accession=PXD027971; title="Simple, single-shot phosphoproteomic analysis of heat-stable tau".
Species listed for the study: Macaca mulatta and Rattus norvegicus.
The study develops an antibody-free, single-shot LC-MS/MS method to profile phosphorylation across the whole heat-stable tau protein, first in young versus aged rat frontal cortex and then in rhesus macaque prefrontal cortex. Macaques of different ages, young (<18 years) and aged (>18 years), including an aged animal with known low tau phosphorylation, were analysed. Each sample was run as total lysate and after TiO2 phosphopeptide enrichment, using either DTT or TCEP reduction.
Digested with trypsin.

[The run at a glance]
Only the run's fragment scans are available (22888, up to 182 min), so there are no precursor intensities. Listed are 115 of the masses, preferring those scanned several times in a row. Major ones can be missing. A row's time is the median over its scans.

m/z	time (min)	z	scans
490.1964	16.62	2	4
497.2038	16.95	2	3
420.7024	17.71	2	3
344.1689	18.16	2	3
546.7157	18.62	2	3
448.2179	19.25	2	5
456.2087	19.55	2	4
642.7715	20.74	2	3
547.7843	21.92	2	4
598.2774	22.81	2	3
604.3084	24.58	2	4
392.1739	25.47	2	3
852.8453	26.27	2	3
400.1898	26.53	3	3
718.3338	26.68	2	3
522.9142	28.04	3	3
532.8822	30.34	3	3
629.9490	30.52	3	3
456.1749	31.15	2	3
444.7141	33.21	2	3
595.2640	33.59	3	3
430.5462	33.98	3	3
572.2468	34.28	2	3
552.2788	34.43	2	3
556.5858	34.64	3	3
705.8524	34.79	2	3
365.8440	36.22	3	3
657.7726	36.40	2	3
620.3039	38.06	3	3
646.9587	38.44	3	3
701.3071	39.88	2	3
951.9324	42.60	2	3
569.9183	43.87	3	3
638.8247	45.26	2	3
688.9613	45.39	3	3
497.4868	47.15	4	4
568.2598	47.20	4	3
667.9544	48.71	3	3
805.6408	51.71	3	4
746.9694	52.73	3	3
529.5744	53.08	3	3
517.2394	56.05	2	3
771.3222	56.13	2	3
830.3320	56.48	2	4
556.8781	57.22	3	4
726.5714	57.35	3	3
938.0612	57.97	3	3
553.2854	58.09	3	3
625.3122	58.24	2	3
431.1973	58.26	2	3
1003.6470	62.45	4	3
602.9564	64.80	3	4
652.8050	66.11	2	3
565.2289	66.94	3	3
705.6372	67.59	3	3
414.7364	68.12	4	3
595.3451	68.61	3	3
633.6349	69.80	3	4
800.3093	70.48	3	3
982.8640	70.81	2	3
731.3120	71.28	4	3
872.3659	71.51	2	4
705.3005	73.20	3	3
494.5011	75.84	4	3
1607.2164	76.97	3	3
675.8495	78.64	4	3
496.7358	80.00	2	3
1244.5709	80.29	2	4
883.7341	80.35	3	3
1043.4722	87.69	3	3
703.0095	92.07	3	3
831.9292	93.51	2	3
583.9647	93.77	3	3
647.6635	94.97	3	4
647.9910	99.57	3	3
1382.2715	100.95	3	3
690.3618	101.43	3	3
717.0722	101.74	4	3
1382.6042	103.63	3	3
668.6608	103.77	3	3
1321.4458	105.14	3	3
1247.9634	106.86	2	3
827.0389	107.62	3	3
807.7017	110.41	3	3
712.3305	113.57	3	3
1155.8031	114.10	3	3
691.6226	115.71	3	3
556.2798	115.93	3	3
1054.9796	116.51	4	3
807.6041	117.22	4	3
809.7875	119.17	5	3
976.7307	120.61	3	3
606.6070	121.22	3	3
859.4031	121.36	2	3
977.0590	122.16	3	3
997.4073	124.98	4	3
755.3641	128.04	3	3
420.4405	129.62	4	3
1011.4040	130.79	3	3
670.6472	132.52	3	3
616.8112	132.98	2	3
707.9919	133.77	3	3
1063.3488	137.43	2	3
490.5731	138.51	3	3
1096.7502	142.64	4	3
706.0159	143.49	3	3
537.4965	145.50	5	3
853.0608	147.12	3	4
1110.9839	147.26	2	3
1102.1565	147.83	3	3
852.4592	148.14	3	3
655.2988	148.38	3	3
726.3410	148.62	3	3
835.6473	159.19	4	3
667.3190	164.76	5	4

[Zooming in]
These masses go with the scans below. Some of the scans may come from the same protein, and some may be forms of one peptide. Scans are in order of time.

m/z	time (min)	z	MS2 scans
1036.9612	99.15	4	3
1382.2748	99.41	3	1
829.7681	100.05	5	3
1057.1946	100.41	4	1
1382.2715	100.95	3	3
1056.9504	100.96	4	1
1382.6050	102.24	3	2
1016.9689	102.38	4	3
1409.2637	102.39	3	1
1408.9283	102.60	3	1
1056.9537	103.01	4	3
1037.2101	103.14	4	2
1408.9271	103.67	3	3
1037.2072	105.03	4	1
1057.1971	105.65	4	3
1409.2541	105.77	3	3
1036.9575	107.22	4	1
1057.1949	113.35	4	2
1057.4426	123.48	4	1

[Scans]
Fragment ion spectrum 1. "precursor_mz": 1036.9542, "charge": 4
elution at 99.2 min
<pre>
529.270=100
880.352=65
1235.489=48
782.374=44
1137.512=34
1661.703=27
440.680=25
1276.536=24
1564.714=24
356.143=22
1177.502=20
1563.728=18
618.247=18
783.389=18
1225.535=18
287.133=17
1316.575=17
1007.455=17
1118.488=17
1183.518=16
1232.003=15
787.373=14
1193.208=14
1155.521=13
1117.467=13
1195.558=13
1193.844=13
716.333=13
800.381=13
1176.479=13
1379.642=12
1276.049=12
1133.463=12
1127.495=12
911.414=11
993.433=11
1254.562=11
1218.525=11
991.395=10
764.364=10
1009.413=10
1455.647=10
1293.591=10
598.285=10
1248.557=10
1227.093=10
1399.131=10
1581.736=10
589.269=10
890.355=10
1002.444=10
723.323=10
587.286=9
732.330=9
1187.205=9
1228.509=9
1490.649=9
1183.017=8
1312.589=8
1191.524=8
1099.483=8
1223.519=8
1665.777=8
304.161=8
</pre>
What each peak is: 287.133 b3, 304.161 y2, 356.143 int PEE, 440.680 y7^2+, 529.270 y4, 598.285 y5-H3PO4, 618.247 y10^2+, 732.330 b15-H2O^2+, 782.374 y7-H3PO4, 880.352 y7, 911.414 y8-H3PO4, 991.395 y8-H2O, 1002.444 b10, 1127.495 y20-H3PO4^2+, 1137.512 y10-H3PO4, 1176.479 y20^2+, 1191.524 y21-H3PO4^2+, 1225.535 y33^3+, 1232.003 y21-NH3^2+, 1235.489 y10, 1276.049 y22^2+, 1276.536 b13-NH3, 1293.591 b13, 1379.642 y12-H3PO4, 1399.131 b27^2+, 1455.647 b28^2+, 1563.728 y14-H3PO4, 1661.703 y14, 1665.777 b17
Interpretation: ASQPSPPAHEAGYSTLAQSYTSDHPSELPEEPSS(ph)PQER
Chance of being right: 0.80
Close rivals: ASQPSPPAHEAGYSTLAQSYTSDHPSELPEEPS(ph)SPQER (0.05)

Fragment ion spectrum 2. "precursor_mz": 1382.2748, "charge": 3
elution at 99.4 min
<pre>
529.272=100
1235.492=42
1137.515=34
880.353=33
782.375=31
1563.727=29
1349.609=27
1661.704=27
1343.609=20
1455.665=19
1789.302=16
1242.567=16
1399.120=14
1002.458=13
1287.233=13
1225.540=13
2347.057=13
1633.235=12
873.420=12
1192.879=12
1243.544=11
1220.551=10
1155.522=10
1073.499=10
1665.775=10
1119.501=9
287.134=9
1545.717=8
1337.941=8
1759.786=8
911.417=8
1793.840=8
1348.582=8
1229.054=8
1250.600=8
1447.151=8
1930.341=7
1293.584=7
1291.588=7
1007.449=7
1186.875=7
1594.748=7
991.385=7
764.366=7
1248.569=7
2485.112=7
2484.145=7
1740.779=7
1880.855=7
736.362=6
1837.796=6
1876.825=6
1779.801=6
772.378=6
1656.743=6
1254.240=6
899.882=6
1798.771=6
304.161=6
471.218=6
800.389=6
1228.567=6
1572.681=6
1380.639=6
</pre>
What each peak is: 287.134 b3, 304.161 y2, 471.218 b5, 529.272 y4, 736.362 b8, 782.375 y7-H3PO4, 873.420 b9, 880.353 y7, 899.882 y15^2+, 911.417 y8-H3PO4, 991.385 y8-H2O, 1002.458 b10, 1073.499 b11, 1137.515 y10-H3PO4, 1235.492 y10, 1242.567 b24^2+, 1250.600 y11-H3PO4, 1293.584 b13, 1348.582 y11, 1349.609 precursor-H3PO4^3+, 1380.639 b14, 1399.120 b27^2+, 1447.151 b28-NH3^2+, 1455.665 b28^2+, 1563.727 y14-H3PO4, 1594.748 b16, 1633.235 b31^2+, 1661.704 y14, 1665.775 b17, 1759.786 b34-H3PO4^2+, 1793.840 b18, 1798.771 y15, 1837.796 y33^2+, 1880.855 b19, 2347.057 b23
Interpretation: ASQPSPPAHEAGYSTLAQSYTSDHPSELPEEPSS(ph)PQER
Chance of being right: 0.95
Close rivals: ASQPSPPAHEAGYSTLAQSYTSDHPSELPEEPS(ph)SPQER (0.05)

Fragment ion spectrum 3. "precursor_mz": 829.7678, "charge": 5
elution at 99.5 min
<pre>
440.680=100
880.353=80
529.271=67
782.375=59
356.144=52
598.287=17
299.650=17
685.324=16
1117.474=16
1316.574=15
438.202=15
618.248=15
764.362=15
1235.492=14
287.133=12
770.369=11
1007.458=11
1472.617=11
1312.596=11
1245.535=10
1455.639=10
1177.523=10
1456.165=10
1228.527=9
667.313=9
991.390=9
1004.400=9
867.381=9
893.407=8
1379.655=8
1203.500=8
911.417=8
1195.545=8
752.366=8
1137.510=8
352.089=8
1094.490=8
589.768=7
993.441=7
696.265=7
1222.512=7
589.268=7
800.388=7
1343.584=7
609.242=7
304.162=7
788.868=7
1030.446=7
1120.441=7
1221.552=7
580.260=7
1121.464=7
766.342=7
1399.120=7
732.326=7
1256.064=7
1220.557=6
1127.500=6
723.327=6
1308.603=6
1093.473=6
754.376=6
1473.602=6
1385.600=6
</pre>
Same neutral mass as scan 2, in a different charge state and at about the same time. Shared peaks include that scan's b3, b27^2+, b28^2+, y2, y4, y7 and y10.
What each peak is: 287.133 b3, 299.650 y5-H3PO4^2+, 304.162 y2, 352.089 int PSS(ph), 356.144 int PEE, 440.680 y7^2+, 529.271 y4, 598.287 y5-H3PO4, 609.242 y10-H2O^2+, 618.248 y10^2+, 685.324 y6-H3PO4, 696.265 y5, 732.326 b15-H2O^2+, 782.375 y7-H3PO4, 788.868 b16-H2O^2+, 880.353 y7, 911.417 y8-H3PO4, 991.390 y8-H2O, 1120.441 y9-H2O, 1127.500 y20-H3PO4^2+, 1137.510 y10-H3PO4, 1235.492 y10, 1379.655 y12-H3PO4, 1399.120 b27^2+, 1455.639 b28^2+
Interpretation: ASQPSPPAHEAGYSTLAQSYTSDHPSELPEEPSS(ph)PQER
Chance of being right: 0.90
Close rivals: none found

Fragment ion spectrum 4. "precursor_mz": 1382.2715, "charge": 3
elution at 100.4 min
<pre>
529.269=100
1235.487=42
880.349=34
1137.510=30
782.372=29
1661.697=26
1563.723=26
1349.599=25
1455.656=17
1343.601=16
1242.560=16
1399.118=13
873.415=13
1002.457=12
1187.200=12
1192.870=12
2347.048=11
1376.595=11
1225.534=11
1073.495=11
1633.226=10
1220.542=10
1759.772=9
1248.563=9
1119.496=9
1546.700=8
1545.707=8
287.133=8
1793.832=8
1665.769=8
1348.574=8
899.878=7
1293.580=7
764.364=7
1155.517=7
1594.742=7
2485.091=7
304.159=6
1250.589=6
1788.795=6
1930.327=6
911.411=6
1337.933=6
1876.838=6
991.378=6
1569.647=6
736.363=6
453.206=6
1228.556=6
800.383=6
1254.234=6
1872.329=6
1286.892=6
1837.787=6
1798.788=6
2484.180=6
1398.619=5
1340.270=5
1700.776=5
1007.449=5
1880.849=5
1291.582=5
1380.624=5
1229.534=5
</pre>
Same precursor as scan 2. Recurring here: scan 2's y2, y4, y7, y10, y11, y14, y15^2+ and y33^2+.
What each peak is: 287.133 b3, 304.159 y2, 453.206 b5-H2O, 529.269 y4, 736.363 b8, 782.372 y7-H3PO4, 873.415 b9, 880.349 y7, 899.878 y15^2+, 911.411 y8-H3PO4, 991.378 y8-H2O, 1002.457 b10, 1073.495 b11, 1137.510 y10-H3PO4, 1235.487 y10, 1242.560 b24^2+, 1250.589 y11-H3PO4, 1286.892 y35^3+, 1293.580 b13, 1348.574 y11, 1349.599 precursor-H3PO4^3+, 1376.595 precursor-NH3^3+, 1380.624 b14, 1399.118 b27^2+, 1455.656 b28^2+, 1563.723 y14-H3PO4, 1594.742 b16, 1633.226 b31^2+, 1661.697 y14, 1665.769 b17, 1700.776 y15-H3PO4, 1759.772 b34-H3PO4^2+, 1788.795 y33-H3PO4^2+, 1793.832 b18, 1837.787 y33^2+, 1872.329 b36-H3PO4^2+, 1880.849 b19, 2347.048 b23
Interpretation: ASQPSPPAHEAGYSTLAQSYTSDHPSELPEEPSS(ph)PQER
Chance of being right: 0.90
Close rivals: ASQPSPPAHEAGYSTLAQSYTSDHPSELPEEPS(ph)SPQER (0.05)

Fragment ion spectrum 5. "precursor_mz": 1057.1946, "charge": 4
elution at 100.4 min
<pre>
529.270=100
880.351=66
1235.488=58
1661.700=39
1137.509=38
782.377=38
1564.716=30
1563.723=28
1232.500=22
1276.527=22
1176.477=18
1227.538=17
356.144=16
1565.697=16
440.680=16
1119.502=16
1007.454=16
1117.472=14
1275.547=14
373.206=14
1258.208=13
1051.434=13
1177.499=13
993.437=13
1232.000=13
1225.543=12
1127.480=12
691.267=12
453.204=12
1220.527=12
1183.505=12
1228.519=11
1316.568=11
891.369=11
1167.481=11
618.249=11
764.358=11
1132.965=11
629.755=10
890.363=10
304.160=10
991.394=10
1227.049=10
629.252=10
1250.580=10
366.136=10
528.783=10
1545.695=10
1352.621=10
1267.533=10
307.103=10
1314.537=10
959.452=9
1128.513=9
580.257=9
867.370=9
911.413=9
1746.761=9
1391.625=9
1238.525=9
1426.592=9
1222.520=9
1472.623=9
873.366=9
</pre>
What each peak is: 304.160 y2, 356.144 int PEE, 373.206 int STLA, 440.680 y7^2+, 453.204 b5-H3PO4, 529.270 y4, 618.249 y10^2+, 782.377 y7-H3PO4, 880.351 y7, 891.369 y15-NH3^2+, 911.413 y8-H3PO4, 1051.434 y18^2+, 1132.965 y19^2+, 1137.509 y10-H3PO4, 1167.481 y20-H2O^2+, 1176.477 y20^2+, 1227.049 y22-H3PO4^2+, 1232.000 y21-NH3^2+, 1232.500 y21-NH3^2+ M+1, 1235.488 y10, 1563.723 y14-H3PO4, 1564.716 y14-H3PO4 M+1, 1661.700 y14
Interpretation: ASQPS(ph)PPAHEAGYSTLAQSYTSDHPSELPEEPSS(ph)PQER selected as M+1
Chance of being right: 0.55
Close rivals: ASQPS(ph)PPAHEAGYSTLAQSYTSDHPSELPEEPS(ph)SPQER selected as M+1 (0.10); AS(ph)QPSPPAHEAGYSTLAQSYTSDHPSELPEEPSS(ph)PQER selected as M+1 (0.10)

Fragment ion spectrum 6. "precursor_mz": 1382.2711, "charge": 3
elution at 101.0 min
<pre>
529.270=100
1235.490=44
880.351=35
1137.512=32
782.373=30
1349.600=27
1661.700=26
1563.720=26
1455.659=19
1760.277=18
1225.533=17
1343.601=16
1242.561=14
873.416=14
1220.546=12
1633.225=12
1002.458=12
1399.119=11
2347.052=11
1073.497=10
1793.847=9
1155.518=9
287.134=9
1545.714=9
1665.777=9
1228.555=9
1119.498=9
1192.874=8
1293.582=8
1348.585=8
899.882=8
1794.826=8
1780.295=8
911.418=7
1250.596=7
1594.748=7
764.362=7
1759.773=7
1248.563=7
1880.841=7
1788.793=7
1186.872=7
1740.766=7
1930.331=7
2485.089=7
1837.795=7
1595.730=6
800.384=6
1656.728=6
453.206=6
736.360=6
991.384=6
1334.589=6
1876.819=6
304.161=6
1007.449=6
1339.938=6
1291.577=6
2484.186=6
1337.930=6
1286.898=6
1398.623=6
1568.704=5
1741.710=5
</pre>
Same precursor as scan 4. Recurring here: that scan's y4, y7, y10, y11, y14, y15^2+, y33^2+ and y35^3+.
What each peak is: 287.134 b3, 304.161 y2, 453.206 b5-H2O, 529.270 y4, 736.360 b8, 782.373 y7-H3PO4, 873.416 b9, 880.351 y7, 899.882 y15^2+, 911.418 y8-H3PO4, 991.384 y8-H2O, 1002.458 b10, 1073.497 b11, 1137.512 y10-H3PO4, 1235.490 y10, 1242.561 b24^2+, 1250.596 y11-H3PO4, 1286.898 y35^3+, 1293.582 b13, 1334.589 b26^2+, 1348.585 y11, 1349.600 precursor-H3PO4^3+, 1399.119 b27^2+, 1455.659 b28^2+, 1563.720 y14-H3PO4, 1568.704 b30^2+, 1594.748 b16, 1633.225 b31^2+, 1661.700 y14, 1665.777 b17, 1759.773 b34-H3PO4^2+, 1760.277 b34-H3PO4^2+ M+1, 1788.793 y33-H3PO4^2+, 1793.847 b18, 1837.795 y33^2+, 2347.052 b23
Interpretation: ASQPSPPAHEAGYSTLAQSYTSDHPSELPEEPSS(ph)PQER
Chance of being right: 0.95
Close rivals: ASQPSPPAHEAGYSTLAQSYTSDHPSELPEEPS(ph)SPQER (0.05)

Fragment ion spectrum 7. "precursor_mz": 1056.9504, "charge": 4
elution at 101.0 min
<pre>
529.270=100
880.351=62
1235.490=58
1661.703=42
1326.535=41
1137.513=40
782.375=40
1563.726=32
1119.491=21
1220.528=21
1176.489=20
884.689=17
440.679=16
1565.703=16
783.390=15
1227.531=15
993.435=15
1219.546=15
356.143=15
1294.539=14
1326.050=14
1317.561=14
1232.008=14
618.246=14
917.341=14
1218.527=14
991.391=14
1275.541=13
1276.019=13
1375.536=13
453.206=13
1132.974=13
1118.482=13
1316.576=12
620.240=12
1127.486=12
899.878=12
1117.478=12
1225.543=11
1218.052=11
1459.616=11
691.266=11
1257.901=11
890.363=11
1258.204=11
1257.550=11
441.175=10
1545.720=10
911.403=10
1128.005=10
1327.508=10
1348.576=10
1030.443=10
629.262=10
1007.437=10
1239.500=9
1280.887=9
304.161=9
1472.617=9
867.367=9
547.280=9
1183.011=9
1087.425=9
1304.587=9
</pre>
Relative to scan 3, this peptide measures about 79.97 Da heavier. Recurring here: scan 3's y2, y4, y7, y7^2+, y10 and y10^2+.
What each peak is: 304.161 y2, 356.143 int PEE, 440.679 y7^2+, 453.206 b5-H3PO4, 529.270 y4, 618.246 y10^2+, 782.375 y7-H3PO4, 880.351 y7, 899.878 y15^2+, 991.391 y8-H2O, 1127.486 y20-H3PO4^2+, 1132.974 y19^2+, 1137.513 y10-H3PO4, 1176.489 y20^2+, 1225.543 y33^3+, 1232.008 y21-NH3^2+, 1235.490 y10, 1276.019 y22^2+, 1348.576 y11, 1459.616 y12-H2O, 1563.726 y14-H3PO4, 1661.703 y14
Interpretation: ASQPS(ph)PPAHEAGYSTLAQSYTSDHPSELPEEPSS(ph)PQER
Chance of being right: 0.60
Close rivals: ASQPS(ph)PPAHEAGYSTLAQSYTSDHPSELPEEPS(ph)SPQER (0.10); AS(ph)QPSPPAHEAGYSTLAQSYTSDHPSELPEEPSS(ph)PQER (0.10)

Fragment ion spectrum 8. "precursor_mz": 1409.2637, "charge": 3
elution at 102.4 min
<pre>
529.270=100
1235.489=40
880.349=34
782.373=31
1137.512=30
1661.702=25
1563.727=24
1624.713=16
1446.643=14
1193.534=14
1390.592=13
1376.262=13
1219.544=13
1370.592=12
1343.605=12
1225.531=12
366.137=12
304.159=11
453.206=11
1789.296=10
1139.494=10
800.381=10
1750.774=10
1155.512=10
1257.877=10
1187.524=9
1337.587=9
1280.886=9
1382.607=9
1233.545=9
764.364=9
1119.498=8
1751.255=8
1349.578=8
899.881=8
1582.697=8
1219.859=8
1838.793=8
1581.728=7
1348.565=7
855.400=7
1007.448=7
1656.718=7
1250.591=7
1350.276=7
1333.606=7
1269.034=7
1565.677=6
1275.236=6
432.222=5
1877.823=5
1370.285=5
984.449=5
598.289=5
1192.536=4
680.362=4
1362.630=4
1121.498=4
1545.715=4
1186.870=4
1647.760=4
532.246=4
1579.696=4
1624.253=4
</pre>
What each peak is: 304.159 y2, 432.222 y3, 453.206 b5-H3PO4, 529.270 y4, 532.246 int PPAHE, 598.289 y5-H3PO4, 782.373 y7-H3PO4, 855.400 b9-H3PO4, 880.349 y7, 899.881 y15^2+, 984.449 b10-H3PO4, 1137.512 y10-H3PO4, 1233.545 b24-H3PO4^2+, 1235.489 y10, 1250.591 y11-H3PO4, 1348.565 y11, 1349.578 y11 M+1, 1376.262 precursor-H3PO4^3+, 1446.643 b28-H3PO4^2+, 1563.727 y14-H3PO4, 1647.760 b17-H3PO4, 1656.718 b16-H2O, 1661.702 y14, 1789.296 y32^2+
Interpretation: ASQPS(ph)PPAHEAGYSTLAQSYTSDHPSELPEEPSS(ph)PQER selected as M+1
Chance of being right: 0.75
Close rivals: AS(ph)QPSPPAHEAGYSTLAQSYTSDHPSELPEEPSS(ph)PQER selected as M+1 (0.10)

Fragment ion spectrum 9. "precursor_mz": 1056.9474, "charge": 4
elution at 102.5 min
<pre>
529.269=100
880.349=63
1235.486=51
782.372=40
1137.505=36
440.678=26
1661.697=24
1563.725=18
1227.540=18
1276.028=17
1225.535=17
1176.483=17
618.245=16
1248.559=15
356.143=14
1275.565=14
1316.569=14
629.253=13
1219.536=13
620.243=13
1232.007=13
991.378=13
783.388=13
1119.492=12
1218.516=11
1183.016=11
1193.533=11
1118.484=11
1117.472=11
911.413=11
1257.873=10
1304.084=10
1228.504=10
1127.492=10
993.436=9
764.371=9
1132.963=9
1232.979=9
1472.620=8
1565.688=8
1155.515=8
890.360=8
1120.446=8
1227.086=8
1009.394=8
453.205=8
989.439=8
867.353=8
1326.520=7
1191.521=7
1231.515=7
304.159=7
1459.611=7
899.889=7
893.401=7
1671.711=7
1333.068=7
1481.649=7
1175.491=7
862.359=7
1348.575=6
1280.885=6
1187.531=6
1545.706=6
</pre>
Compared with scan 3, the neutral mass is about 79.96 Da heavier. Recurring here: that scan's y2, y4, y7, y7^2+, y10 and y10^2+.
What each peak is: 304.159 y2, 356.143 int PEE, 440.678 y7^2+, 453.205 b5-H3PO4, 529.269 y4, 618.245 y10^2+, 782.372 y7-H3PO4, 880.349 y7, 899.889 y15^2+, 911.413 y8-H3PO4, 991.378 y8-H2O, 1009.394 y8, 1127.492 y20-H3PO4^2+, 1132.963 y19^2+, 1137.505 y10-H3PO4, 1176.483 y20^2+, 1191.521 y21-H3PO4^2+, 1225.535 y33^3+, 1231.515 y21-H2O^2+, 1232.007 y21-NH3^2+, 1235.486 y10, 1275.565 b13-H3PO4, 1276.028 y22^2+, 1348.575 y11, 1459.611 y12-H2O, 1563.725 y14-H3PO4, 1661.697 y14
Interpretation: ASQPS(ph)PPAHEAGYSTLAQSYTSDHPSELPEEPSS(ph)PQER
Chance of being right: 0.60
Close rivals: ASQPS(ph)PPAHEAGYSTLAQSYTSDHPSELPEEPS(ph)SPQER (0.15); AS(ph)QPSPPAHEAGYSTLAQSYTSDHPSELPEEPSS(ph)PQER (0.10)

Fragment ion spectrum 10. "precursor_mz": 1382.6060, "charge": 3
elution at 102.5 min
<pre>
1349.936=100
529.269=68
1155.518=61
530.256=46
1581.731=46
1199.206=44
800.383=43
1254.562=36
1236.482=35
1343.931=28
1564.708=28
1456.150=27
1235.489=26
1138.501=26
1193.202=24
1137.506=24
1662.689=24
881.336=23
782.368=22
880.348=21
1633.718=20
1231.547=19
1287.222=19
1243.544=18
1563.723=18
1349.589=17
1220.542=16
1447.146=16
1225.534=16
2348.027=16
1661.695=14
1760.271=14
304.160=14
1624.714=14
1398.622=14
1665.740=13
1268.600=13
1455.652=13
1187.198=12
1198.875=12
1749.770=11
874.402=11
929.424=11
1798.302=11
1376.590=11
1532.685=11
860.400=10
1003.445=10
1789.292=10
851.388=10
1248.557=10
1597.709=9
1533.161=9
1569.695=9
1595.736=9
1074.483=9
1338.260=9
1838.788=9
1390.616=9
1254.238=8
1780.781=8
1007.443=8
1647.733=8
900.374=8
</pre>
Against scan 2, the neutral mass is about 0.99 Da heavier. The peaks in common include scan 2's y2 and y4. Moved by the same mass: that scan's b9 to 874.402, b10 to 1003.445, b11 to 1074.483, b16 to 1595.736.
What each peak is: 304.160 y2, 529.269 y4, 782.368 y7-H2O, 800.383 y7, 851.388 y15-NH3^2+, 874.402 b9, 929.424 y8, 1003.445 b10, 1074.483 b11, 1137.506 y10-H2O, 1138.501 y10-NH3, 1155.518 y10, 1268.600 y11, 1349.936 precursor-H3PO4^3+, 1376.590 precursor-H2O^3+, 1390.616 b27-H3PO4^2+, 1447.146 b28-H3PO4^2+, 1563.723 y14-H2O, 1564.708 y14-NH3, 1581.731 y14, 1595.736 b16, 1624.714 b31-H3PO4^2+, 1760.271 b34-H3PO4^2+, 1789.292 y32^2+
Interpretation: ASQ(deam)PSPPAHEAGYSTLAQS(ph)YTSDHPSELPEEPSSPQER
Chance of being right: 0.90
Close rivals: none found

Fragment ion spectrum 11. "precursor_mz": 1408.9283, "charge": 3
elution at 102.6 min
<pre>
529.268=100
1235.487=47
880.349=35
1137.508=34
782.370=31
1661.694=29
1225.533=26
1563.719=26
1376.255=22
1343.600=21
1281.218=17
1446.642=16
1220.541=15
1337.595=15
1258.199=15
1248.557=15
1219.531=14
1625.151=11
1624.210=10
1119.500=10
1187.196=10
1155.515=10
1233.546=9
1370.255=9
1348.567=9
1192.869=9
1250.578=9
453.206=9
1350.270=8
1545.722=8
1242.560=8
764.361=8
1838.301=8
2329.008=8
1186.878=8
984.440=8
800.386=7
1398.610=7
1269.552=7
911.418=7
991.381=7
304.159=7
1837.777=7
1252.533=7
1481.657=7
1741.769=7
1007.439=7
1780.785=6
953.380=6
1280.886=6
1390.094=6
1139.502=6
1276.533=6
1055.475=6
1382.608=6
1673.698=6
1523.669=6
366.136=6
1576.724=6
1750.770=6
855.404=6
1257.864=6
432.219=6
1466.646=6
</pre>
Compared with scan 3, the neutral mass is about 79.96 Da heavier. Shared peaks include scan 3's y2, y4, y7 and y10.
What each peak is: 304.159 y2, 432.219 y3, 453.206 b5-H3PO4, 529.268 y4, 782.370 y7-H3PO4, 855.404 b9-H3PO4, 880.349 y7, 911.418 y8-H3PO4, 953.380 b9, 984.440 b10-H3PO4, 991.381 y8-H2O, 1055.475 b11-H3PO4, 1137.508 y10-H3PO4, 1233.546 b24-H3PO4^2+, 1235.487 y10, 1348.567 y11, 1376.255 precursor-H3PO4^3+, 1390.094 b27-H3PO4^2+, 1446.642 b28-H3PO4^2+, 1563.719 y14-H3PO4, 1576.724 b16-H3PO4, 1624.210 b31-H3PO4^2+, 1661.694 y14, 1837.777 y33^2+, 2329.008 b23-H3PO4
Interpretation: ASQPS(ph)PPAHEAGYSTLAQSYTSDHPSELPEEPSS(ph)PQER
Chance of being right: 0.70
Close rivals: AS(ph)QPSPPAHEAGYSTLAQSYTSDHPSELPEEPSS(ph)PQER (0.10); ASQPS(ph)PPAHEAGYSTLAQSYTSDHPSELPEEPS(ph)SPQER (0.05)

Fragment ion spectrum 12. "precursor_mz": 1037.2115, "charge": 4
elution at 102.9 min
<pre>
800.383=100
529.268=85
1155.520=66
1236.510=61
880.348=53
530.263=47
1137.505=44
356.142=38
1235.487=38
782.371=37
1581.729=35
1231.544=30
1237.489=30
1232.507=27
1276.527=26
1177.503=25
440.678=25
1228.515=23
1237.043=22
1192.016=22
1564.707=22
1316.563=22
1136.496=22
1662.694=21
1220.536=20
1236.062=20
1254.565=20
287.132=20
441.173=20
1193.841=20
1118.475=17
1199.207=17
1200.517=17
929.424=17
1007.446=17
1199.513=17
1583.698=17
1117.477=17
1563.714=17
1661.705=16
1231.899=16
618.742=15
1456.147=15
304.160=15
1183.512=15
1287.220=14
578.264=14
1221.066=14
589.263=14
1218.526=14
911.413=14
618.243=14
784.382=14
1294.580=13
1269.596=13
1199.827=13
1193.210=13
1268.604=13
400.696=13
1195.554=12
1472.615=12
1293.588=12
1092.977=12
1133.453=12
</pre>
What each peak is: 287.132 b3, 304.160 y2, 356.142 int PEE, 400.696 y7^2+, 441.173 int TSDH, 529.268 y4, 578.264 y10^2+, 782.371 y7-H2O, 800.383 y7, 911.413 y8-H2O, 929.424 y8, 1092.977 y19^2+, 1136.496 y20^2+, 1137.505 y10-H2O, 1155.520 y10, 1192.016 y21-NH3^2+, 1200.517 y21^2+, 1268.604 y11, 1269.596 y11 M+1, 1563.714 y14-H2O, 1564.707 y14-NH3, 1581.729 y14
Interpretation: ASQPS(ph)PPAHEAGYSTLAQSYTSDHPSELPEEPSSPQER selected as M+1
Chance of being right: 0.55
Close rivals: ASQPSPPAHEAGYS(ph)TLAQSYTSDHPSELPEEPSSPQER selected as M+1 (0.15); ASQPSPPAHEAGYST(ph)LAQSYTSDHPSELPEEPSSPQER selected as M+1 (0.10)

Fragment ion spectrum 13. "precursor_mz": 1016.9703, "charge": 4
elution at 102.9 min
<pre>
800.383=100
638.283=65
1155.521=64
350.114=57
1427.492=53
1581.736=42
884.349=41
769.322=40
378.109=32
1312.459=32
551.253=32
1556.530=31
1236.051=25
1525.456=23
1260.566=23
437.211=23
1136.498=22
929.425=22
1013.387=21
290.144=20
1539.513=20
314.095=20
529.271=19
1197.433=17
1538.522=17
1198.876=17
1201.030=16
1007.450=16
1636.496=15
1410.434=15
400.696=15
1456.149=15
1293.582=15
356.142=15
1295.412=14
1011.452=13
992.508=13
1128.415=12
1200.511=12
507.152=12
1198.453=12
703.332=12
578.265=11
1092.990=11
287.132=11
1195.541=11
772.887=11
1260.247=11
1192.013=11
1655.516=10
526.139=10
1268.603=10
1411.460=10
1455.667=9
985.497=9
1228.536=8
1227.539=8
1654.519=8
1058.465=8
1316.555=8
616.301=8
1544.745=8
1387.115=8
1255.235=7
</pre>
Compared with scan 6, the neutral mass is about 79.94 Da lighter. Recurring here: that scan's b3, b13, b28^2+ and y4. Shifted by that mass, divided by the ion's charge: scan 6's y14 to 1581.736, y35^3+ to 1260.247.
What each peak is: 287.132 b3, 356.142 int PEE, 400.696 y7^2+, 437.211 b9^2+, 529.271 y4, 578.265 y10^2+, 616.301 y5, 638.283 b13-H2O^2+, 703.332 y6, 800.383 y7, 929.425 y8, 1011.452 y18^2+, 1058.465 y9, 1092.990 y19^2+, 1136.498 y20^2+, 1155.521 y10, 1192.013 y21-NH3^2+, 1198.876 y33^3+, 1200.511 y21^2+, 1227.539 y22-NH3^2+, 1236.051 y22^2+, 1260.247 y35^3+, 1268.603 y11, 1293.582 b13, 1455.667 b28^2+, 1581.736 y14
Interpretation: ASQPSPPAHEAGYSTLAQSYTSDHPSELPEEPSSPQER
Chance of being right: 0.90
Close rivals: none found

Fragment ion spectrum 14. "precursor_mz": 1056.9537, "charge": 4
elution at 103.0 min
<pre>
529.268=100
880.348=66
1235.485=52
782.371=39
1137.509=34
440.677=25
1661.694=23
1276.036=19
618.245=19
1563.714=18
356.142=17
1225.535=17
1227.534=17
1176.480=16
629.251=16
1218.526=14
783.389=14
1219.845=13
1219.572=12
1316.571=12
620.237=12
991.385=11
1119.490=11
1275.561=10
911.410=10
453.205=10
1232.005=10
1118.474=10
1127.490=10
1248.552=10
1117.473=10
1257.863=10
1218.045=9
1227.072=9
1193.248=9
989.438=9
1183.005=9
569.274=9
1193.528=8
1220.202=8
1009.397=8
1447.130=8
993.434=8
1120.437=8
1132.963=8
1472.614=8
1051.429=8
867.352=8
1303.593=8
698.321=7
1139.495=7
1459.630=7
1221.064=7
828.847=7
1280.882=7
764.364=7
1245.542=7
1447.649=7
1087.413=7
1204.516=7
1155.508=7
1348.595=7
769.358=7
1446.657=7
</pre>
Against scan 3, the neutral mass is about 79.98 Da heavier. Recurring here: scan 3's y4, y7, y7^2+, y10 and y10^2+.
What each peak is: 356.142 int PEE, 440.677 y7^2+, 453.205 b5-H3PO4, 529.268 y4, 618.245 y10^2+, 782.371 y7-H3PO4, 828.847 b16-H2O^2+, 880.348 y7, 911.410 y8-H3PO4, 991.385 y8-H2O, 1009.397 y8, 1051.429 y18^2+, 1120.437 y9-H2O, 1127.490 y20-H3PO4^2+, 1132.963 y19^2+, 1137.509 y10-H3PO4, 1176.480 y20^2+, 1225.535 y33^3+, 1232.005 y21-NH3^2+, 1235.485 y10, 1275.561 b13-H3PO4, 1276.036 y22^2+, 1446.657 b28-H3PO4^2+, 1563.714 y14-H3PO4, 1661.694 y14
Interpretation: ASQPS(ph)PPAHEAGYSTLAQSYTSDHPSELPEEPSS(ph)PQER
Chance of being right: 0.60
Close rivals: ASQPS(ph)PPAHEAGYSTLAQSYTSDHPSELPEEPS(ph)SPQER (0.15); AS(ph)QPSPPAHEAGYSTLAQSYTSDHPSELPEEPSS(ph)PQER (0.10)

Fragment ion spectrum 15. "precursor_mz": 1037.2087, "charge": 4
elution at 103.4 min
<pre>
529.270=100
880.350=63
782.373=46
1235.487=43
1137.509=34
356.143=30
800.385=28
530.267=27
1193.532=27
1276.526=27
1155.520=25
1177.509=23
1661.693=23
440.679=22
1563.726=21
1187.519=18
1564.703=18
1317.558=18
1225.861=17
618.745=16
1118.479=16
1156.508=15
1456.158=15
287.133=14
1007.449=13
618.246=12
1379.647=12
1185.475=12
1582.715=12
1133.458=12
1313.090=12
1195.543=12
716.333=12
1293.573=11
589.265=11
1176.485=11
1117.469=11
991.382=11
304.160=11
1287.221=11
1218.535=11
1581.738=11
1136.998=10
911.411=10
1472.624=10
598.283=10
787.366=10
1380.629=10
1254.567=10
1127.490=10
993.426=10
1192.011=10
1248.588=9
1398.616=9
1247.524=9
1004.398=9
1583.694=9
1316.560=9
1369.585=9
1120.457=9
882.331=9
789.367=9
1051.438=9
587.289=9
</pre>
Compared with scan 3, this peptide measures about 1.00 Da heavier. Recurring here: scan 3's b3, y2, y4, y7, y7^2+, y10 and y10^2+. Shifted by that mass, divided by the ion's charge: scan 3's b28^2+ to 1456.158.
What each peak is: 287.133 b3, 304.160 y2, 356.143 int PEE, 440.679 y7^2+, 529.270 y4, 587.289 int PSPPAH, 598.283 y5-H3PO4, 618.246 y10^2+, 618.745 y10^2+ M+1, 782.373 y7-H3PO4, 789.367 b16-NH3^2+, 880.350 y7, 911.411 y8-H3PO4, 991.382 y8-H2O, 1051.438 y18^2+, 1127.490 y20-H3PO4^2+, 1137.509 y10-H3PO4, 1176.485 y20^2+, 1192.011 y21-H3PO4^2+, 1225.861 y33^3+, 1235.487 y10, 1276.526 y22^2+, 1287.221 y35^3+, 1293.573 b13, 1379.647 y12-H3PO4, 1380.629 b14, 1456.158 b28^2+, 1563.726 y14-H3PO4, 1661.693 y14
Interpretation: ASQPSPPAHEAGYSTLAQ(deam)SYTSDHPSELPEEPSS(ph)PQER
Chance of being right: 0.70
Close rivals: ASQPSPPAHEAGYSTLAQSYTSDHPSELPEEPSS(ph)PQER selected as M+1 (0.15)

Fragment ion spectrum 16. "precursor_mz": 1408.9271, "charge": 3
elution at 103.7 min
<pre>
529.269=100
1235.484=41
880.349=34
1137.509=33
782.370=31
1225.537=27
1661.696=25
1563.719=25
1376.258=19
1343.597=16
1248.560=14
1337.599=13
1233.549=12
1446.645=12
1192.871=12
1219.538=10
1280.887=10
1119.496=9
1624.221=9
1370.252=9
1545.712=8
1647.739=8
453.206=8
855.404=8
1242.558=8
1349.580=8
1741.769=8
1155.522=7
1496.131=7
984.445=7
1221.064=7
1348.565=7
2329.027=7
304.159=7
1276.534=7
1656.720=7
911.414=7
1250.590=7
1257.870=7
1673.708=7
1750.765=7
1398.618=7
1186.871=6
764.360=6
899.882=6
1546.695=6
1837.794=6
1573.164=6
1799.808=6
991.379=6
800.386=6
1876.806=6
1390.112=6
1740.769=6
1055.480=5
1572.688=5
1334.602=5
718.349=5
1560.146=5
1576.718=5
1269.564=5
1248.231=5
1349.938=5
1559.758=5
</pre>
Relative to scan 3, this peptide measures about 79.96 Da heavier. Shared peaks include scan 3's y2, y4, y7 and y10.
What each peak is: 304.159 y2, 453.206 b5-H3PO4, 529.269 y4, 718.349 b8-H3PO4, 782.370 y7-H3PO4, 855.404 b9-H3PO4, 880.349 y7, 899.882 y15^2+, 911.414 y8-H3PO4, 984.445 b10-H3PO4, 991.379 y8-H2O, 1055.480 b11-H3PO4, 1137.509 y10-H3PO4, 1233.549 b24-H3PO4^2+, 1235.484 y10, 1250.590 y11-H3PO4, 1348.565 y11, 1349.580 y11 M+1, 1376.258 precursor-H3PO4^3+, 1390.112 b27-H3PO4^2+, 1446.645 b28-H3PO4^2+, 1563.719 y14-H3PO4, 1576.718 b16-H3PO4, 1624.221 b31-H3PO4^2+, 1661.696 y14, 1837.794 y33^2+, 2329.027 b23-H3PO4
Interpretation: ASQPS(ph)PPAHEAGYSTLAQSYTSDHPSELPEEPSS(ph)PQER
Chance of being right: 0.70
Close rivals: AS(ph)QPSPPAHEAGYSTLAQSYTSDHPSELPEEPSS(ph)PQER (0.10); ASQPS(ph)PPAHEAGYSTLAQSYTSDHPSELPEEPS(ph)SPQER (0.05)

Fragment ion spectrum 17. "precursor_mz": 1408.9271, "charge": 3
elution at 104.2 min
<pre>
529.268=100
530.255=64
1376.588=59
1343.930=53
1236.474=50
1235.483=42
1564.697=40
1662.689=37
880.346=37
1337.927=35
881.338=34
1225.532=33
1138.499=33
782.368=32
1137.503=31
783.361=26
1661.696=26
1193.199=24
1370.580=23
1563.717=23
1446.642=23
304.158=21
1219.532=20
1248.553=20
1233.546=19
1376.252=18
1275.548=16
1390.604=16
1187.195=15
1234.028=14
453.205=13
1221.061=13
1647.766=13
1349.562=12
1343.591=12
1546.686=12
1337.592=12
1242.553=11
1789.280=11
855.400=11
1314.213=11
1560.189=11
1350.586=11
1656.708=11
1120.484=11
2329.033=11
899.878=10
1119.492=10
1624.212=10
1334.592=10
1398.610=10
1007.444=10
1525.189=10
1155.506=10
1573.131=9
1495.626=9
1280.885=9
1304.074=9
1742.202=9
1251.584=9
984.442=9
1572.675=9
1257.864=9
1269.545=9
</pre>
Relative to scan 3, this peptide measures about 79.96 Da heavier. Recurring here: scan 3's y2, y4, y7 and y10. Moved by the same mass, divided by the ion's charge: that scan's b28^2+ to 1495.626.
What each peak is: 304.158 y2, 453.205 b5-H3PO4, 529.268 y4, 782.368 y7-H3PO4, 855.400 b9-H3PO4, 880.346 y7, 899.878 y15^2+, 984.442 b10-H3PO4, 1137.503 y10-H3PO4, 1138.499 y10-H3PO4 M+1, 1233.546 b24-H3PO4^2+, 1235.483 y10, 1376.252 precursor-H3PO4^3+, 1376.588 precursor-H3PO4^3+ M+1, 1446.642 b28-H3PO4^2+, 1495.626 b28^2+, 1563.717 y14-H3PO4, 1624.212 b31-H3PO4^2+, 1647.766 b17-H3PO4, 1656.708 b16-H2O, 1661.696 y14, 1662.689 y14 M+1, 2329.033 b23-H3PO4
Interpretation: ASQPS(ph)PPAHEAGYSTLAQSYTSDHPSELPEEPSS(ph)PQER
Chance of being right: 0.65
Close rivals: AS(ph)QPSPPAHEAGYSTLAQSYTSDHPSELPEEPSS(ph)PQER (0.15); ASQPS(ph)PPAHEAGYSTLAQSYTSDHPSELPEEPS(ph)SPQER (0.05)

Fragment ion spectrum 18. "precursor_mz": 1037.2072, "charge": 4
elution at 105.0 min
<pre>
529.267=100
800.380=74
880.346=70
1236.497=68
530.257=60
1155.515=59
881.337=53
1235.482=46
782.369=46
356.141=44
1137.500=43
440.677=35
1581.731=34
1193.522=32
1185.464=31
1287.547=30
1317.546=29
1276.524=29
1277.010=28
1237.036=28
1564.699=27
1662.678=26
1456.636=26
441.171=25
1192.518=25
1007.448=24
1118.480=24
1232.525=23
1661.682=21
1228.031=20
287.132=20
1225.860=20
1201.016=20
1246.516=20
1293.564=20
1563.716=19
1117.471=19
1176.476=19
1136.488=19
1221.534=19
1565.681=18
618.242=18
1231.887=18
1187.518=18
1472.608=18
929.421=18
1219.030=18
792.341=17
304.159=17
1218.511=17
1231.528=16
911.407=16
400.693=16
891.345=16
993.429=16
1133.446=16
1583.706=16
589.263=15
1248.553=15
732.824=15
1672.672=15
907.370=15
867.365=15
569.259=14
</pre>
What each peak is: 287.132 b3, 304.159 y2, 356.141 int PEE, 440.677 y7^2+, 441.171 int TSDH, 529.267 y4, 569.259 y10-H3PO4^2+, 618.242 y10^2+, 782.369 y7-H3PO4, 880.346 y7, 911.407 y8-H3PO4, 1137.500 y10-H3PO4, 1176.476 y20^2+, 1235.482 y10, 1293.564 b13, 1563.716 y14-H3PO4, 1661.682 y14, 1662.678 y14 M+1
Interpretation: ASQPSPPAHEAGYSTLAQSYTSDHPSELPEEPSS(ph)PQER selected as M+1
Chance of being right: 0.45
Close rivals: ASQPSPPAHEAGYSTLAQSYTSDHPSELPEEPS(ph)SPQER selected as M+1 (0.10)

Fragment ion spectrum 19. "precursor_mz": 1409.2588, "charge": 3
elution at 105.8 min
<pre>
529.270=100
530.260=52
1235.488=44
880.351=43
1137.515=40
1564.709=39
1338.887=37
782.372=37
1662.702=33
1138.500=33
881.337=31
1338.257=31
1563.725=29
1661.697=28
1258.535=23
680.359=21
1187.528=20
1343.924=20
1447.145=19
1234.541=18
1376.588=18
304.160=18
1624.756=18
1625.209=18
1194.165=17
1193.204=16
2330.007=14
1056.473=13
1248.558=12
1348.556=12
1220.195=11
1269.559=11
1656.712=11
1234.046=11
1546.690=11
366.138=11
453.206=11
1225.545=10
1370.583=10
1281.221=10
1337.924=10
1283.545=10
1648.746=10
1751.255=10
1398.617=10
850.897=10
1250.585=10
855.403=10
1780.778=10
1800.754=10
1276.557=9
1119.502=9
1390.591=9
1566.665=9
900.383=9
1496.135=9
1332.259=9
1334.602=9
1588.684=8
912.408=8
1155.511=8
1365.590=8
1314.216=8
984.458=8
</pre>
What each peak is: 304.160 y2, 453.206 b5-H2O, 529.270 y4, 782.372 y7-H3PO4, 850.897 y15-H3PO4^2+, 855.403 b9-H2O, 880.351 y7, 1056.473 b11-NH3, 1137.515 y10-H3PO4, 1234.046 b24-H3PO4^2+, 1234.541 b24-H3PO4^2+ M+1, 1235.488 y10, 1250.585 y11-H3PO4, 1276.557 b13-NH3, 1376.588 precursor-H3PO4^3+, 1390.591 b27-H3PO4^2+, 1447.145 b28-H3PO4^2+, 1496.135 b28^2+, 1563.725 y14-H3PO4, 1648.746 b17-NH3, 1661.697 y14, 1662.702 y14 M+1, 2330.007 b23-H3PO4
Interpretation: ASQPSPPAHEAGYSTLAQ(deam)S(ph)YTSDHPSELPEEPSS(ph)PQER
Chance of being right: 0.35
Close rivals: ASQPS(ph)PPAHEAGYSTLAQSYTSDHPSELPEEPSS(ph)PQER selected as M+1 (0.15)

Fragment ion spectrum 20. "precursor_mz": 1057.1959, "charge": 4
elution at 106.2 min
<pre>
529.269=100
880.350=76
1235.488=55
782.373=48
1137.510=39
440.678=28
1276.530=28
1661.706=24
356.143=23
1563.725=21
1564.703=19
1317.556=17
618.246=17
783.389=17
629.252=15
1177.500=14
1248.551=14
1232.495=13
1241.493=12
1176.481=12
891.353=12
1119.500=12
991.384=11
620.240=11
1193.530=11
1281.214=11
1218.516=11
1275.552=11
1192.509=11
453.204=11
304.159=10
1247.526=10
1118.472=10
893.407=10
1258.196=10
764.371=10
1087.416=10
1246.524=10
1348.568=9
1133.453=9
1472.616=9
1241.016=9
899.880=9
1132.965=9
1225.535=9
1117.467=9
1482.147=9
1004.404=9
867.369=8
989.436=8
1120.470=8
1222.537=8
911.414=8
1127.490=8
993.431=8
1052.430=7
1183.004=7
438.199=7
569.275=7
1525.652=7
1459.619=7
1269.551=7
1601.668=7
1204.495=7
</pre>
What each peak is: 304.159 y2, 356.143 int PEE, 440.678 y7^2+, 453.204 b5-H3PO4, 529.269 y4, 618.246 y10^2+, 782.373 y7-H3PO4, 880.350 y7, 899.880 y15^2+, 911.414 y8-H3PO4, 991.384 y8-H2O, 1052.430 precursor-H2O^4+, 1127.490 y20-H3PO4^2+, 1132.965 y19^2+, 1137.510 y10-H3PO4, 1176.481 y20^2+, 1225.535 y33^3+, 1235.488 y10, 1348.568 y11, 1563.725 y14-H3PO4, 1661.706 y14
Interpretation: ASQPS(ph)PPAHEAGYSTLAQSYTSDHPSELPEEPSS(ph)PQER selected as M+1
Chance of being right: 0.55
Close rivals: ASQPS(ph)PPAHEAGYSTLAQSYTSDHPSELPEEPS(ph)SPQER selected as M+1 (0.10); AS(ph)QPSPPAHEAGYSTLAQSYTSDHPSELPEEPSS(ph)PQER selected as M+1 (0.10)

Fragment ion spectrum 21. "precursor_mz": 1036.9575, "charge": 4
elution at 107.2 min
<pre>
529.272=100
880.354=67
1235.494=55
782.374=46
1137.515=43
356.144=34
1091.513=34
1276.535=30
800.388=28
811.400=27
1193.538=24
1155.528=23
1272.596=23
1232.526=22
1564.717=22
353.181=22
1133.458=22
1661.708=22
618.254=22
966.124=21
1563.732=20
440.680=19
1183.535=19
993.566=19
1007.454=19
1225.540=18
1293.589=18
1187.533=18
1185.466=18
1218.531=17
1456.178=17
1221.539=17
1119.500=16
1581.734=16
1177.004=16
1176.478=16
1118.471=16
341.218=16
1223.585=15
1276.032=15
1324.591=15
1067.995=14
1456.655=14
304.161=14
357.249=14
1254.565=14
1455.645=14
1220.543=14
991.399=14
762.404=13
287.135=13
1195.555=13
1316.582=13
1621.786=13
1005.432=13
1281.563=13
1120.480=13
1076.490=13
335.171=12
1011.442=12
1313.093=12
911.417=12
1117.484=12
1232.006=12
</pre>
The same neutral mass as scan 2, in a different charge state, but 8 min later. The peaks in common include that scan's b3, b13, b28^2+, y2, y4, y7, y10 and y14.
What each peak is: 287.135 b3, 304.161 y2, 353.181 int SPPA, 356.144 int PEE, 440.680 y7^2+, 529.272 y4, 618.254 y10^2+, 782.374 y7-H3PO4, 880.354 y7, 911.417 y8-H3PO4, 991.399 y8-H2O, 1137.515 y10-H3PO4, 1176.478 y20^2+, 1225.540 y33^3+, 1232.006 y21-NH3^2+, 1235.494 y10, 1276.032 y22^2+, 1276.535 y22^2+ M+1, 1293.589 b13, 1455.645 b28^2+, 1563.732 y14-H3PO4, 1661.708 y14
Interpretation: ASQPSPPAHEAGYSTLAQSYTSDHPSELPEEPSS(ph)PQER
Chance of being right: 0.70
Close rivals: ASQPSPPAHEAGYSTLAQSYTSDHPSELPEEPS(ph)SPQER (0.20)

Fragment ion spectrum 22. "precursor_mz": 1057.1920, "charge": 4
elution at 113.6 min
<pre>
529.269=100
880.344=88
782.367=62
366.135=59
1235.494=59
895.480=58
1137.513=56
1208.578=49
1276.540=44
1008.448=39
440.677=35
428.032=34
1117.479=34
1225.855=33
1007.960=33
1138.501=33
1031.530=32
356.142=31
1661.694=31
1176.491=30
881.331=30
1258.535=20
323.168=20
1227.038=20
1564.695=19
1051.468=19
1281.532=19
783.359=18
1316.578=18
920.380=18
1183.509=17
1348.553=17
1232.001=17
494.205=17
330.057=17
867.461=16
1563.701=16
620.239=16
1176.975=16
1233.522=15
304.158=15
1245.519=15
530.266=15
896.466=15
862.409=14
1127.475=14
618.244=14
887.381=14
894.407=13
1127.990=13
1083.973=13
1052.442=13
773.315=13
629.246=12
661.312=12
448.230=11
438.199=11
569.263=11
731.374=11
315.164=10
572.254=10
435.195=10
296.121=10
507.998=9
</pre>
What each peak is: 304.158 y2, 356.142 int PEE, 435.195 int PAHE, 440.677 y7^2+, 529.269 y4, 569.263 y10-H3PO4^2+, 618.244 y10^2+, 782.367 y7-H3PO4, 880.344 y7, 1052.442 precursor-H2O^4+, 1083.973 y19-H3PO4^2+, 1127.475 y20-H3PO4^2+, 1137.513 y10-H3PO4, 1176.491 y20^2+, 1227.038 y22-H3PO4^2+, 1232.001 y21-NH3^2+, 1233.522 b24-H3PO4^2+, 1235.494 y10, 1348.553 y11, 1563.701 y14-H3PO4, 1564.695 y14-H3PO4 M+1, 1661.694 y14
Interpretation: ASQPS(ph)PPAHEAGYSTLAQSYTSDHPSELPEEPSS(ph)PQER selected as M+1
Chance of being right: 0.35
Close rivals: ASQPS(ph)PPAHEAGYSTLAQSYTSDHPSELPEEPS(ph)SPQER selected as M+1 (0.05); AS(ph)QPSPPAHEAGYSTLAQSYTSDHPSELPEEPSS(ph)PQER selected as M+1 (0.05); ASQPSPPAHEAGYS(ph)TLAQSYTSDHPSELPEEPSS(ph)PQER selected as M+1 (0.05)

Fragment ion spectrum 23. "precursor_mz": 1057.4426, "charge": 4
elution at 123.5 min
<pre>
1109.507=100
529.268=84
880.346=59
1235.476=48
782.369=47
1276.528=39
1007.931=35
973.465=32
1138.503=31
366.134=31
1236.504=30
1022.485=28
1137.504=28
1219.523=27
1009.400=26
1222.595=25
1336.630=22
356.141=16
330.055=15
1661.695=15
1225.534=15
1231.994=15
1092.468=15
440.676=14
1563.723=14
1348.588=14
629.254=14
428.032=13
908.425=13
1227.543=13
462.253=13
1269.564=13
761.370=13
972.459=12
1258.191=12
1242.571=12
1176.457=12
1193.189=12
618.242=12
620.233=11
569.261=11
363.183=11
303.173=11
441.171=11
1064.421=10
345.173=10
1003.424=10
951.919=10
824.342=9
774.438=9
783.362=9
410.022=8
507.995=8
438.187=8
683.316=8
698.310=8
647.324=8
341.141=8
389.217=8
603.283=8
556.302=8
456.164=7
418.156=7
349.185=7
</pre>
What each peak is: 356.141 int PEE, 440.676 y7^2+, 441.171 int TSDH, 529.268 y4, 569.261 y10-H3PO4^2+, 603.283 int PPAHEA, 618.242 y10^2+, 647.324 b7-H3PO4, 782.369 y7-H3PO4, 880.346 y7, 908.425 y16-H3PO4^2+, 951.919 y17-H3PO4^2+, 1009.400 y8, 1064.421 b10-H2O, 1137.504 y10-H3PO4, 1138.503 y10-H3PO4 M+1, 1176.457 y20^2+, 1193.189 y32^3+, 1225.534 y33^3+, 1231.994 y21-NH3^2+, 1235.476 y10, 1348.588 y11, 1563.723 y14-H3PO4, 1661.695 y14
Interpretation: ASQPS(ph)PPAHEAGYSTLAQSYTSDHPSELPEEPSS(ph)PQER selected as M+2
Chance of being right: 0.50
Close rivals: ASQPS(ph)PPAHEAGYSTLAQSYTSDHPSELPEEPS(ph)SPQER selected as M+2 (0.10); AS(ph)QPSPPAHEAGYSTLAQSYTSDHPSELPEEPSS(ph)PQER selected as M+2 (0.10); ASQPSPPAHEAGYS(ph)TLAQSYTSDHPSELPEEPSS(ph)PQER selected as M+2 (0.05)

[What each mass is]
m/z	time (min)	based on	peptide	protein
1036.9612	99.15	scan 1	ASQPSPPAHEAGYSTLAQSYTSDHPSELPEEPSS(ph)PQER (site uncertain)	Map2
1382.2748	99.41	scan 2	ASQPSPPAHEAGYSTLAQSYTSDHPSELPEEPSS(ph)PQER (site uncertain)	Map2
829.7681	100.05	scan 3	ASQPSPPAHEAGYSTLAQSYTSDHPSELPEEPSS(ph)PQER	Map2
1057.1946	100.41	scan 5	ASQPS(ph)PPAHEAGYSTLAQSYTSDHPSELPEEPSS(ph)PQER selected as M+1 (uncertain)	Map2, if the peptide is right
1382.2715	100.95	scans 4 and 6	ASQPSPPAHEAGYSTLAQSYTSDHPSELPEEPSS(ph)PQER (site uncertain)	Map2
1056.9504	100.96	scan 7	ASQPS(ph)PPAHEAGYSTLAQSYTSDHPSELPEEPSS(ph)PQER (uncertain)	Map2, if the peptide is right
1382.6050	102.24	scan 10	ASQ(deam)PSPPAHEAGYSTLAQS(ph)YTSDHPSELPEEPSSPQER	Map2
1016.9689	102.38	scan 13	ASQPSPPAHEAGYSTLAQSYTSDHPSELPEEPSSPQER	Map2
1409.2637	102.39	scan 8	ASQPS(ph)PPAHEAGYSTLAQSYTSDHPSELPEEPSS(ph)PQER selected as M+1 (site uncertain)	Map2
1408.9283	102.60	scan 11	ASQPS(ph)PPAHEAGYSTLAQSYTSDHPSELPEEPSS(ph)PQER (site uncertain)	Map2
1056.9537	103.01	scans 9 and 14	ASQPS(ph)PPAHEAGYSTLAQSYTSDHPSELPEEPSS(ph)PQER (site uncertain)	Map2
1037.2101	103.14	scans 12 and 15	ASQPSPPAHEAGYSTLAQ(deam)SYTSDHPSELPEEPSS(ph)PQER (uncertain)	Map2
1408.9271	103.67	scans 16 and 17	ASQPS(ph)PPAHEAGYSTLAQSYTSDHPSELPEEPSS(ph)PQER (site uncertain)	Map2
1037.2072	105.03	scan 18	ASQPSPPAHEAGYSTLAQSYTSDHPSELPEEPSS(ph)PQER selected as M+1 (only a guess)	Map2, if the peptide is right
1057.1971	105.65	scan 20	ASQPS(ph)PPAHEAGYSTLAQSYTSDHPSELPEEPSS(ph)PQER selected as M+1 (uncertain)	Map2, if the peptide is right
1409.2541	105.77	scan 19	ASQPSPPAHEAGYSTLAQ(deam)S(ph)YTSDHPSELPEEPSS(ph)PQER (only a guess)	Map2, if the peptide is right
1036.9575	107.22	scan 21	ASQPSPPAHEAGYSTLAQSYTSDHPSELPEEPSS(ph)PQER (site uncertain)	Map2
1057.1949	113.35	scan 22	ASQPS(ph)PPAHEAGYSTLAQSYTSDHPSELPEEPSS(ph)PQER selected as M+1 (only a guess)	Map2, if the peptide is right
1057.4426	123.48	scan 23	ASQPS(ph)PPAHEAGYSTLAQSYTSDHPSELPEEPSS(ph)PQER selected as M+2 (uncertain)	Map2, if the peptide is right